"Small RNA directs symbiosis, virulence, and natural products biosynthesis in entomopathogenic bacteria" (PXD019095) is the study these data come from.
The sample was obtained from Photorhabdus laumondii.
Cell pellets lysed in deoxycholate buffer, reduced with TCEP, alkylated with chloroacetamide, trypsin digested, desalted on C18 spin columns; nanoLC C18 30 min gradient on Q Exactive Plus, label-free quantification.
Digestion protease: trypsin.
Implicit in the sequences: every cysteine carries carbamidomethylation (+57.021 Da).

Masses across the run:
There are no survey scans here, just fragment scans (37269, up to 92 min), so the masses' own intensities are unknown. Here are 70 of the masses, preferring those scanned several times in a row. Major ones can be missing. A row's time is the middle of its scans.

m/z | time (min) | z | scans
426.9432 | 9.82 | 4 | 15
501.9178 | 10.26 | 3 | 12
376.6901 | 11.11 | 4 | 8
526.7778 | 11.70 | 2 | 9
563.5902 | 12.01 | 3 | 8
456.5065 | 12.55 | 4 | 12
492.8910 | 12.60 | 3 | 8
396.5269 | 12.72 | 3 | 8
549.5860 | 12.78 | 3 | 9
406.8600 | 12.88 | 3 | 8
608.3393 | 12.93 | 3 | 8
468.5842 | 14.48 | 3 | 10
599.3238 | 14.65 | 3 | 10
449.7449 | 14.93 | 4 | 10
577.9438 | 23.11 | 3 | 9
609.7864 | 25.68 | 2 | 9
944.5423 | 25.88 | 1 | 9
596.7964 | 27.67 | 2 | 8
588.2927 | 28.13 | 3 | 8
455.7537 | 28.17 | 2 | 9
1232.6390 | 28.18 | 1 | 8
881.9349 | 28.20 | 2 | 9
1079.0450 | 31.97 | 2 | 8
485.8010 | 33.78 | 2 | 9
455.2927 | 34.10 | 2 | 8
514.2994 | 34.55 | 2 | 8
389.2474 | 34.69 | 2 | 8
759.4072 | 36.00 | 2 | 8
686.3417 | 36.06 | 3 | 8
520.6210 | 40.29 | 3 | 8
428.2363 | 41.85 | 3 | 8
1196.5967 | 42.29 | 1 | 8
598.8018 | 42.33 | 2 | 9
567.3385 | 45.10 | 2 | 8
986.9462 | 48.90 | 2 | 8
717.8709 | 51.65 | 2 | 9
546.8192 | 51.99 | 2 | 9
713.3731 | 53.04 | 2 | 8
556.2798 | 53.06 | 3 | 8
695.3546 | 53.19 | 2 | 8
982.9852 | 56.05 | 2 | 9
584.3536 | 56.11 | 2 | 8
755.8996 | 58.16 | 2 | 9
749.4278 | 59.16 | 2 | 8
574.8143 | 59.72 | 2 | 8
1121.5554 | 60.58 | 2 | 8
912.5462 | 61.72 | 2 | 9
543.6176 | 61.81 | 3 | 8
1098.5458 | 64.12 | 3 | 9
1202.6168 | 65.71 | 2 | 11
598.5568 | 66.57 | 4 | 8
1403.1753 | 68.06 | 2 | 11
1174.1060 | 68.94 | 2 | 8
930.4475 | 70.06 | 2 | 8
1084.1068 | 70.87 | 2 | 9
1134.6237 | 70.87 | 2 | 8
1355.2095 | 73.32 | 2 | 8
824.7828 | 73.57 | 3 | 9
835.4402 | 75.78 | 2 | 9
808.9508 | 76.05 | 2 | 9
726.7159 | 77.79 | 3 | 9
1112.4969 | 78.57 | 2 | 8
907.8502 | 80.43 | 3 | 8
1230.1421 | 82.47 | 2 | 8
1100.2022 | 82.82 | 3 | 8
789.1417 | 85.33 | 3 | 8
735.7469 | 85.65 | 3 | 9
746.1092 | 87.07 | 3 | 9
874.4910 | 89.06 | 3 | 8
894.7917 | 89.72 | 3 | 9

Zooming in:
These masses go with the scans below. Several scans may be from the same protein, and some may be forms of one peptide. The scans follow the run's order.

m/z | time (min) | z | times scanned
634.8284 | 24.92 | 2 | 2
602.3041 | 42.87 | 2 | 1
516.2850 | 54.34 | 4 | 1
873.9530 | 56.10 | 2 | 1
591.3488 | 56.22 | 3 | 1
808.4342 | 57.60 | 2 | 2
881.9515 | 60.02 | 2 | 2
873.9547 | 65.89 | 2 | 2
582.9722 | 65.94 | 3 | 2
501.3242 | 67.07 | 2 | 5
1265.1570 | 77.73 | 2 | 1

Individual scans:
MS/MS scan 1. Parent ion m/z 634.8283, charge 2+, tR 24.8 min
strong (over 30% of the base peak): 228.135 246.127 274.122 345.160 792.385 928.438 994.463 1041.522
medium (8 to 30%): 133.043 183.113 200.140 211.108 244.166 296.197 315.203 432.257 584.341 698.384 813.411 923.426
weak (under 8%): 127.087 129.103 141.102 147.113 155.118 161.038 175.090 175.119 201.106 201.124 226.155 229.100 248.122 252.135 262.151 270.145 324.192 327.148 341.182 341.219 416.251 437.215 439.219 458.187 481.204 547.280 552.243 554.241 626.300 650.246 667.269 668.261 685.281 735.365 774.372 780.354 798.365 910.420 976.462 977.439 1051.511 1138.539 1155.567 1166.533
Peak assignments:
y1	147.113
y2	244.166
y3	315.203
y4	416.251
y6	584.341
y7	698.384
y8	813.411
y9	928.438
y10	1041.522
y11	1155.567
b2	228.135
b3	341.219
y1-H2O	129.103
y2-H2O	226.155
y7-NH3++	341.182
y9-H2O	910.420
y11-NH3	1138.539
b2-NH3	211.108
b3-NH3	324.192
b4-NH3	439.219
b5-NH3	554.241
a2	200.140
internal PAT-H2O	252.135
internal PAT	270.145
internal NIDD	458.187
Rank 1: LNIDDNPATAPK (0.99)
Likely also present: CIAMGTSDGLSR (2+), giving y1 175.119, y2 262.151, b2 274.122, b3 345.160, y4 432.257, y5 547.280, y7 735.365, y8 792.385, y9 923.426, y10 994.463

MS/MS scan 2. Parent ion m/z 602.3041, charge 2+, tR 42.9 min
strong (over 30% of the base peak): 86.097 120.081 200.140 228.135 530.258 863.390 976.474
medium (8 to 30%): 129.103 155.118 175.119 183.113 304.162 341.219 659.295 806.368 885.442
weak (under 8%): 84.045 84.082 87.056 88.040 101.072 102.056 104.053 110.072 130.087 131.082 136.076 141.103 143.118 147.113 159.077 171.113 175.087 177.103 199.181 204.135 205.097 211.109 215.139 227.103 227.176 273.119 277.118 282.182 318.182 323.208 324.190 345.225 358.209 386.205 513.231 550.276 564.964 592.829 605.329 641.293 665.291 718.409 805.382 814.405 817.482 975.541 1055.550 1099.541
Peak assignments:
y1	175.119
y2	304.162
y4	530.258
y5	659.295
y6	806.368
y7	863.390
y8	976.474
b2	228.135
b3	341.219
y4-NH3	513.231
y5-H2O	641.293
b2-NH3	211.109
b3-H2O	323.208
b3-NH3	324.190
a1	87.056
a2	200.140
internal LG-CO	143.118
internal LG	171.113
internal GF-CO	177.103
internal LL-CO	199.181
internal GF	205.097
internal EP	227.103
internal LL	227.176
internal FE	277.118
internal LGF	318.182
imm(E-H2O)	84.045
imm(L/I)	86.097
imm(E)	102.056
imm(F)	120.081
Rank 1: NLLGFEPEER (0.99)

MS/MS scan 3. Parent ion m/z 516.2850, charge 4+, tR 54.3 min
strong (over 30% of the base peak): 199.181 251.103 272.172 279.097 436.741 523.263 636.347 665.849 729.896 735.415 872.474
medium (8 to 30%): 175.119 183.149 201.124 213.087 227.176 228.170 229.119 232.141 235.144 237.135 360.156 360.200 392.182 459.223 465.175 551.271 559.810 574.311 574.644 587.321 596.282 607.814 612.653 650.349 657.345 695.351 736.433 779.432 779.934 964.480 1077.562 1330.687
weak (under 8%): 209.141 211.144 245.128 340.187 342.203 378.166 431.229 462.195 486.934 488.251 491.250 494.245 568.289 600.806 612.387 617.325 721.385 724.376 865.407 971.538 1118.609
Peak assignments:
y1	175.119
y2	232.141
y3	360.200
y4	523.263
y5	636.347
y6	735.415
y7	872.474
y7++	436.741
y8	971.538
y9	1118.609
y9++	559.810
y10++	617.325
y11	1330.687
y11++	665.849
y12++	729.896
y12+++	486.934
y13++	779.432
y14+++	574.311
y15+++	612.653
y16+++	650.349
b2	227.176
b3	342.203
y12-NH3++	721.385
a2	199.181
internal LD-CO	201.124
internal VH-CO	209.141
internal PD	213.087
internal VK	228.170
internal LD	229.119
internal VH	237.135
internal DY-CO	251.103
internal DY	279.097
internal PDF	360.156
internal DYV	378.166
internal LDY	392.182
internal PDFV	459.223
internal KPDF	488.251
internal LDYV	491.250
internal PDFVH	596.282
internal PDFVHV	695.351
y14+++ M+1	574.644
y13++ M+1	779.934
Rank 1: ILDYVKPDFVHVLYQGR (0.99)

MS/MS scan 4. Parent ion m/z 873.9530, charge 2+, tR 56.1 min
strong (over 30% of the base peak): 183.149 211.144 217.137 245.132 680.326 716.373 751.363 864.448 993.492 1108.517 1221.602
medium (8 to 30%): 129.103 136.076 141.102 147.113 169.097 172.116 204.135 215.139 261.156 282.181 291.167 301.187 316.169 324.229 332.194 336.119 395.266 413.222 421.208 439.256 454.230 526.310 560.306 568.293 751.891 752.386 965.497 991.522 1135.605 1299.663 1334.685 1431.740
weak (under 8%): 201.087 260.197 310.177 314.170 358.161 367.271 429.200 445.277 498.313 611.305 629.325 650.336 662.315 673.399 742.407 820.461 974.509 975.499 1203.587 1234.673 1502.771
Peak assignments:
y1	147.113
y2	204.135
y3	291.167
y4	454.230
y6	680.326
y7	751.363
y8	864.448
y9	993.492
y10	1108.517
y11	1221.602
y11++	611.305
y12	1334.685
y13	1431.740
y13++	716.373
y14	1502.771
y14++	751.891
b2	245.132
b3	316.169
b4	413.222
b5	526.310
y1-H2O	129.103
y6-H2O	662.315
y11-H2O	1203.587
a2	217.137
a5	498.313
internal AP-CO	141.102
internal AP	169.097
internal PI-CO	183.149
internal PI	211.144
internal IAP	282.181
internal EIA	314.170
internal PIL	324.229
internal LDE	358.161
internal IAPI	395.266
internal DEIA	429.200
internal PILD	439.256
internal PILDE	568.293
imm(Y)	136.076
Rank 1: MIAPILDEIAPEYSGK (0.99)
Likely also present: YNGLPSMEILGEAAPGK (2+), giving y3 301.187, y7 629.325, y8 742.407, y13 1299.663

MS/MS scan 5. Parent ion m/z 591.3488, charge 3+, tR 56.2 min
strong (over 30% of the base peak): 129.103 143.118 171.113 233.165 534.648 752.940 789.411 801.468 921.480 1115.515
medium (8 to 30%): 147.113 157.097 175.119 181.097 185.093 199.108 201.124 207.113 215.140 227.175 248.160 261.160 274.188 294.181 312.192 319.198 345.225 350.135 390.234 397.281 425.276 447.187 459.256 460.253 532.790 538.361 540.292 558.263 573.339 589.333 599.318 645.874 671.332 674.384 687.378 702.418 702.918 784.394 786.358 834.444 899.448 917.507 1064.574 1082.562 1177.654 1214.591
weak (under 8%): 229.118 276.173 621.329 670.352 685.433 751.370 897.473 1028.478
Peak assignments:
y1	147.113
y2	248.160
y3	319.198
y4	390.234
y7	674.384
y8	789.411
y9	917.507
y9++	459.256
y10	1064.574
y10++	532.790
y11	1177.654
y11++	589.333
y12++	645.874
y13++	702.418
y14++	752.940
y15++	801.468
y15+++	534.648
b2	171.113
y1-H2O	129.103
a2	143.118
internal IPT-H2O	294.181
internal IPT	312.192
internal IPTL	425.276
internal PTLLL	538.361
internal PTLLLF	685.433
y13++ M+1	702.918
Rank 1: GIPTLLLFKDGQVAATK (0.99)

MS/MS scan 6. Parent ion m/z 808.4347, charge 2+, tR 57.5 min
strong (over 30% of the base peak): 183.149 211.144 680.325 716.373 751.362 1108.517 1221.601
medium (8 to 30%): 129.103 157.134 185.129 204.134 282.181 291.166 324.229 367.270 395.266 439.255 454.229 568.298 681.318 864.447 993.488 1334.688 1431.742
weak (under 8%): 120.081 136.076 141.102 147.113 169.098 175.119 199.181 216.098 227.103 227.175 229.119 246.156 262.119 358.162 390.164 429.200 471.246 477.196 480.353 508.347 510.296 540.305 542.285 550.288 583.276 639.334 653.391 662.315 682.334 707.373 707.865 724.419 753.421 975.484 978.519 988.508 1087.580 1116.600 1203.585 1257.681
Against scan 4, this peptide measures about 131.04 Da lighter. The peaks in common include that scan's y7, y8, y9, y10, y11, y12, y13 and y13++. Shifted by that mass: that scan's b3 to 185.129 (b2 here), b4 to 282.181 (b3 here), b5 to 395.266 (b4 here).
Peak assignments:
y1	147.113
y2	204.134
y3	291.166
y4	454.229
y5	583.276
y6	680.325
y7	751.362
y8	864.447
y9	993.488
y10	1108.517
y11	1221.601
y12	1334.688
y13	1431.742
y13++	716.373
b2	185.129
b3	282.181
b4	395.266
b5	508.347
y1-H2O	129.103
y6-H2O	662.315
y9-H2O	975.484
y11-H2O	1203.585
y13-H2O++	707.373
y13-NH3++	707.865
a2	157.134
a4	367.270
a5	480.353
internal AP-CO	141.102
internal AP	169.098
internal PI-CO	183.149
internal IL-CO	199.181
internal PI	211.144
internal PE	227.103
internal IL	227.175
internal LD	229.119
internal PIL	324.229
internal LDE	358.162
internal PEY	390.164
internal DEIA	429.200
internal PILD	439.255
internal ILDE	471.246
internal PEYS	477.196
internal PILDE	568.298
imm(Y)	136.076
y6 M+1	681.318
Rank 1: IAPILDEIAPEYSGK (0.99)

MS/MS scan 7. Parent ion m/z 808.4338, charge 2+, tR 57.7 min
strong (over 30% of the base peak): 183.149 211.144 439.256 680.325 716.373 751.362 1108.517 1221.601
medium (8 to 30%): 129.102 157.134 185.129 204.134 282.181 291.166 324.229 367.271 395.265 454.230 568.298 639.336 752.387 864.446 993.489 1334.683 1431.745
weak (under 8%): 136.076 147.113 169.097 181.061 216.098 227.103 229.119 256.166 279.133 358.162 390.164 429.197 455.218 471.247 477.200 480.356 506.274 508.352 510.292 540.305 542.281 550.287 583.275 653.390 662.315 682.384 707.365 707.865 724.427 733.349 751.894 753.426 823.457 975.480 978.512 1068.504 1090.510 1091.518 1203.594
The same precursor as scan 6 and at about the same time. The peaks in common include scan 6's y7, y8, y9, y10, y11, y12, y13 and y13++.
Peak assignments:
y1	147.113
y2	204.134
y3	291.166
y4	454.230
y5	583.275
y6	680.325
y7	751.362
y8	864.446
y9	993.489
y10	1108.517
y11	1221.601
y12	1334.683
y13	1431.745
y13++	716.373
y14++	751.894
b2	185.129
b3	282.181
b4	395.265
b5	508.352
y1-H2O	129.102
y6-H2O	662.315
y7-H2O	733.349
y9-H2O	975.480
y10-H2O	1090.510
y11-H2O	1203.594
y13-H2O++	707.365
y13-NH3++	707.865
a2	157.134
a4	367.271
a5	480.356
internal AP	169.097
internal PI-CO	183.149
internal PI	211.144
internal PE	227.103
internal LD	229.119
internal PIL	324.229
internal LDE	358.162
internal PEY	390.164
internal DEIA	429.197
internal PILD	439.256
internal ILDE	471.247
internal PEYS	477.200
internal PILDE	568.298
imm(Y)	136.076
y10-H2O M+1	1091.518
Rank 1: IAPILDEIAPEYSGK (0.99)

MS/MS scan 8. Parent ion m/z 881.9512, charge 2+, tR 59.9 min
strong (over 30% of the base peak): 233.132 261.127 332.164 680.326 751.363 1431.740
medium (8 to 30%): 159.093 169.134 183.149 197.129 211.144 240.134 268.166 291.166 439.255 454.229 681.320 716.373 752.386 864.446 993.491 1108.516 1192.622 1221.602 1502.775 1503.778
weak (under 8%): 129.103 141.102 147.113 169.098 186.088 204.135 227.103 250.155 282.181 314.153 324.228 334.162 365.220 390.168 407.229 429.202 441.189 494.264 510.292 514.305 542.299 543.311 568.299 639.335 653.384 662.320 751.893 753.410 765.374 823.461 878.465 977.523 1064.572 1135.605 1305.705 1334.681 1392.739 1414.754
Compared with scan 4, the neutral mass is about 16.00 Da heavier. The peaks in common include that scan's y9, y10, y11, y12, y13, y13++, y14 and y14++. Shifted by that mass: that scan's b2 to 261.127, b3 to 332.164, b5 to 542.299.
Peak assignments:
y1	147.113
y2	204.135
y3	291.166
y4	454.229
y6	680.326
y7	751.363
y8	864.446
y9	993.491
y10	1108.516
y11	1221.602
y12	1334.681
y13	1431.740
y13++	716.373
y14	1502.775
y14++	751.893
b2	261.127
b3	332.164
b5	542.299
y1-H2O	129.103
y6-H2O	662.320
b2-CH4SO	197.129
b3-CH4SO	268.166
b3-H2O	314.153
b4-CH4SO	365.220
a2	233.132
a5	514.305
internal AP-CO	141.102
internal AP	169.098
internal PI-CO	183.149
internal PI	211.144
internal PE	227.103
internal IAP	282.181
internal PIL	324.228
internal PEY	390.168
internal DEIA	429.202
internal PILD	439.255
internal PILDE	568.299
b5 M+1	543.311
y6 M+1	681.320
y14 M+1	1503.778
Rank 1: M(+15.99)IAPILDEIAPEYSGK (0.99)

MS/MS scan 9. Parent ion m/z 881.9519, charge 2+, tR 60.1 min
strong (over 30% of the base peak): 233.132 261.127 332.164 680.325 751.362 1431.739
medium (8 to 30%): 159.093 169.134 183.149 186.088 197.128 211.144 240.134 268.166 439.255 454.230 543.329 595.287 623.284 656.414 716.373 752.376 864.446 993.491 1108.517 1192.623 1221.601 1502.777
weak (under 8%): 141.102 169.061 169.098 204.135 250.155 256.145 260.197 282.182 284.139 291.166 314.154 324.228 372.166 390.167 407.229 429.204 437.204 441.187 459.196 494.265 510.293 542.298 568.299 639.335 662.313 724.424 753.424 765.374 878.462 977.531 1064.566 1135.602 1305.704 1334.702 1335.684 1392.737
The same precursor as scan 8 and at about the same time. The peaks in common include that scan's y7, y8, y9, y10, y11, y13, y13++ and y14.
Peak assignments:
y2	204.135
y3	291.166
y4	454.230
y6	680.325
y7	751.362
y8	864.446
y9	993.491
y10	1108.517
y11	1221.601
y13	1431.739
y13++	716.373
y14	1502.777
b2	261.127
b3	332.164
b5	542.298
y4-NH3	437.204
y6-H2O	662.313
b2-CH4SO	197.128
b3-CH4SO	268.166
b3-H2O	314.154
a2	233.132
internal AP-CO	141.102
internal AP	169.098
internal PI-CO	183.149
internal PI	211.144
internal IAP	282.182
internal PIL	324.228
internal PEY	390.167
internal DEIA	429.204
internal PILD	439.255
internal PILDE	568.299
y7 M+1	752.376
Rank 1: M(+15.99)IAPILDEIAPEYSGK (0.99)

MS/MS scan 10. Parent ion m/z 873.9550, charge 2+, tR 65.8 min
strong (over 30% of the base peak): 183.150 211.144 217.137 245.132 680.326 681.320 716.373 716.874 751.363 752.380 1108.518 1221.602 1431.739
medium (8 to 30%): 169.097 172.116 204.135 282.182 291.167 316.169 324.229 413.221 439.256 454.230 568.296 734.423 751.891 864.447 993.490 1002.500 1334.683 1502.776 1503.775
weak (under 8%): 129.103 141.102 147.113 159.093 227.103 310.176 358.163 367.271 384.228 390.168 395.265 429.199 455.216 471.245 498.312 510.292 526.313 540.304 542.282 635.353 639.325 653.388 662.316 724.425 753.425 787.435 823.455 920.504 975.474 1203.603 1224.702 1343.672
The same precursor as scan 4, but 10 min later. Shared peaks include that scan's y9, y10, y11, y12, y13, y13++, y14 and y14++.
Peak assignments:
y1	147.113
y2	204.135
y3	291.167
y4	454.230
y6	680.326
y7	751.363
y8	864.447
y9	993.490
y10	1108.518
y11	1221.602
y12	1334.683
y13	1431.739
y13++	716.373
y14	1502.776
y14++	751.891
b2	245.132
b3	316.169
b4	413.221
y1-H2O	129.103
y6-H2O	662.316
y9-H2O	975.474
a2	217.137
internal AP-CO	141.102
internal AP	169.097
internal PI-CO	183.150
internal PI	211.144
internal PE	227.103
internal IAP	282.182
internal PIL	324.229
internal LDE	358.163
internal PEY	390.168
internal IAPI	395.265
internal DEIA	429.199
internal PILD	439.256
internal ILDE	471.245
internal PILDE	568.296
y6 M+1	681.320
y13++ M+1	716.874
y14 M+1	1503.775
Rank 1: MIAPILDEIAPEYSGK (0.99)

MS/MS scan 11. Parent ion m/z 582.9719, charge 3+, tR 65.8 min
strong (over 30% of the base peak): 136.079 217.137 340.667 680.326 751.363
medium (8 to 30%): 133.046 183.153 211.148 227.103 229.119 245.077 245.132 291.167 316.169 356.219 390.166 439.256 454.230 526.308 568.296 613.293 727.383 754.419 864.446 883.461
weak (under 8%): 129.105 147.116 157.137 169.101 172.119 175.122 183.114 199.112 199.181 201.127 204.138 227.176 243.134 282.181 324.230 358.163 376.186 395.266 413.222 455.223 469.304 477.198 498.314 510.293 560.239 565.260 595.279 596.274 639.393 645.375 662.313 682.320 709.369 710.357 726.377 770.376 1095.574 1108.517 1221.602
The same neutral mass as scan 10, at another charge and at about the same time. The peaks in common include scan 10's b4, y3, y4, y6, y7, y8, y10 and y11.
Peak assignments:
y3	291.167
y4	454.230
y6	680.326
y6++	340.667
y7	751.363
y7++	376.186
y8	864.446
y10	1108.517
y11	1221.602
b2	245.132
b3	316.169
b4	413.222
b5	526.308
b6	639.393
b7	754.419
b8	883.461
y1-H2O	129.105
y5-H2O	565.260
y6-H2O	662.313
a2	217.137
a5	498.314
internal AP	169.101
internal PI-CO	183.153
internal PE-CO	199.112
internal IL-CO	199.181
internal LD-CO	201.127
internal PI	211.148
internal PE	227.103
internal IL	227.176
internal LD	229.119
internal EI	243.134
internal DE	245.077
internal IAP	282.181
internal PIL	324.230
internal LDE	358.163
internal PEY	390.166
internal IAPI	395.266
internal PILD	439.256
internal PEYS	477.198
internal PILDE	568.296
Rank 1: MIAPILDEIAPEYSGK (0.99)

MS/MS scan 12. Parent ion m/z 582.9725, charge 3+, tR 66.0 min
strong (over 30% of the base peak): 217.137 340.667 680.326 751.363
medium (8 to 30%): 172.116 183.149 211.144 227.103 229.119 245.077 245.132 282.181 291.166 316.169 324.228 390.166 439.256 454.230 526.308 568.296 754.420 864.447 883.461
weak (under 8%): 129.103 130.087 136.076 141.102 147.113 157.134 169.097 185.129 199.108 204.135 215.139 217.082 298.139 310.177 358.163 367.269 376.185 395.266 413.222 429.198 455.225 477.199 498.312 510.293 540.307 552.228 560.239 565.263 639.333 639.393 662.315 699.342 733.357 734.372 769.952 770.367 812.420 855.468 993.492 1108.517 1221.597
Same neutral mass as scan 10, in a different charge state and at about the same time. Recurring here: that scan's y3, y4, y6, y7, y8, y9, y10 and y11.
Peak assignments:
y1	147.113
y2	204.135
y3	291.166
y4	454.230
y6	680.326
y6++	340.667
y7	751.363
y7++	376.185
y8	864.447
y9	993.492
y10	1108.517
y11	1221.597
b2	245.132
b3	316.169
b4	413.222
b5	526.308
b6	639.393
b7	754.420
b8	883.461
y1-H2O	129.103
y1-NH3	130.087
y5-H2O	565.263
y6-H2O	662.315
y7-H2O	733.357
a2	217.137
a5	498.312
a8	855.468
internal AP-CO	141.102
internal IA-CO	157.134
internal AP	169.097
internal PI-CO	183.149
internal IA	185.129
internal PE-CO	199.108
internal PI	211.144
internal DE-CO	217.082
internal PE	227.103
internal LD	229.119
internal DE	245.077
internal IAP	282.181
internal APE	298.139
internal PIL	324.228
internal LDE	358.163
internal PEY	390.166
internal IAPI	395.266
internal DEIA	429.198
internal PILD	439.256
internal PEYS	477.199
internal PILDE	568.296
imm(Y)	136.076
y4 M+1	455.225
y7-H2O M+1	734.372
Rank 1: MIAPILDEIAPEYSGK (0.99)

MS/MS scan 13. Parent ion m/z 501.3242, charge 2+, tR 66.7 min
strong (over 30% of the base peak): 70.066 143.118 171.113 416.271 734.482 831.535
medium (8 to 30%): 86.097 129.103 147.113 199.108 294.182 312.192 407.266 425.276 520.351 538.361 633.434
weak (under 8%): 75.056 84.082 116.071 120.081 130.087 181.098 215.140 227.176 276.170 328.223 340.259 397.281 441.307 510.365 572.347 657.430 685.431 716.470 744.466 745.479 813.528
Compared with scan 5, this peptide measures about 770.39 Da lighter. Shared peaks include scan 5's b2 and y1. Moved by the same mass, divided by the ion's charge: that scan's y10 to 294.182 (y2 here), y11 to 407.266 (y3 here), y15++ to 416.271 (y7++ here).
Peak assignments:
y1	147.113
y2	294.182
y3	407.266
y4	520.351
y5	633.434
y6	734.482
y7	831.535
y7++	416.271
b2	171.113
y1-H2O	129.103
y1-NH3	130.087
y2-H2O	276.170
y6-H2O	716.470
y7-H2O	813.528
a2	143.118
internal PT-H2O	181.098
internal PT	199.108
internal TL	215.140
internal LL	227.176
internal IPT	312.192
internal TLL	328.223
internal LLL	340.259
internal IPTL	425.276
internal TLLL	441.307
internal PTLLL	538.361
internal PTLLLF	685.431
imm(P)	70.066
imm(K-NH3)	84.082
imm(L/I)	86.097
imm(F)	120.081
Rank 1: GIPTLLLFK (0.99)

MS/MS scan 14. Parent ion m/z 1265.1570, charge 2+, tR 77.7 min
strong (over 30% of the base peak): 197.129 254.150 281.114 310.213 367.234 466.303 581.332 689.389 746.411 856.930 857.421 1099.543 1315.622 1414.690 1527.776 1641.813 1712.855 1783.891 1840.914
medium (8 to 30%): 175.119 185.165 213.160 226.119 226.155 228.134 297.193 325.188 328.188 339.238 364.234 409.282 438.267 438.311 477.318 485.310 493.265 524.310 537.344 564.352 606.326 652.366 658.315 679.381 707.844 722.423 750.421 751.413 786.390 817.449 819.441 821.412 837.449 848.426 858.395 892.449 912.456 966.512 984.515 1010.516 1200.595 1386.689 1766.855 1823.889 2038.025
Peak assignments:
y2	281.114
y4	493.265
y6	689.389
y7	746.411
y8	817.449
b3	364.234
b4	477.318
b5	564.352
b6	679.381
b7	750.421
b8	837.449
b9	984.515
b10	1099.543
b11	1200.595
b12	1315.622
b12++	658.315
b13	1414.690
b13++	707.844
b14	1527.776
b15	1641.813
b15++	821.412
b16	1712.855
b16++	856.930
b17	1783.891
b17++	892.449
b18	1840.914
b8-H2O	819.441
b9-H2O	966.512
b17-NH3	1766.855
b18-NH3	1823.889
b18-NH3++	912.456
b20-NH3++	1010.516
a7	722.423
a13	1386.689
internal VL-CO	185.165
internal PV	197.129
internal VL	213.160
internal AGP	226.119
internal LN	228.134
internal GPV	254.150
internal PVL	310.213
internal AGPV	325.188
internal DVL	328.188
internal GPVL	367.234
internal PVLV	409.282
internal PVLVD	524.310
b7 M+1	751.413
b16++ M+1	857.421
Rank 1: IIHLSDASFDTDVLNAAGPVLVDF (0.90)

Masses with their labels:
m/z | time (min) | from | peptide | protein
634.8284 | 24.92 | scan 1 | LNIDDNPATAPK | trxA
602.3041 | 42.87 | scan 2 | NLLGFEPEER | sufC
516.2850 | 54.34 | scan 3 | ILDYVKPDFVHVLYQGR | sufC
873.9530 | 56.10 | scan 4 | MIAPILDEIAPEYSGK | trxA
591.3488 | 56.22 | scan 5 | GIPTLLLFKDGQVAATK | trxA
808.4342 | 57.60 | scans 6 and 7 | IAPILDEIAPEYSGK | trxA
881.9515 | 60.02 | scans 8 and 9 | M(+15.99)IAPILDEIAPEYSGK | trxA
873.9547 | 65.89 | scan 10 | MIAPILDEIAPEYSGK | trxA
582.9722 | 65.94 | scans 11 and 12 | MIAPILDEIAPEYSGK | trxA
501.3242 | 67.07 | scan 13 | GIPTLLLFK | trxA
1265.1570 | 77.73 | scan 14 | IIHLSDASFDTDVLNAAGPVLVDF | trxA

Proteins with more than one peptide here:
- Scans 1, 4, 5, 6, 7, 8, 9, 10, 11, 12, 13 and 14: 6 peptides of Thioredoxin (trxA, A0A6L9JMT3). These scans cover residues 5-28, 38-53, 59-70 and 75-91 of its 108 residues.
- Scans 2 and 3: 2 peptides of Fe-S cluster assembly ATPase SufC (sufC, A0A6L9JIT3). These scans cover residues 66-75 and 207-223 of its 248 residues.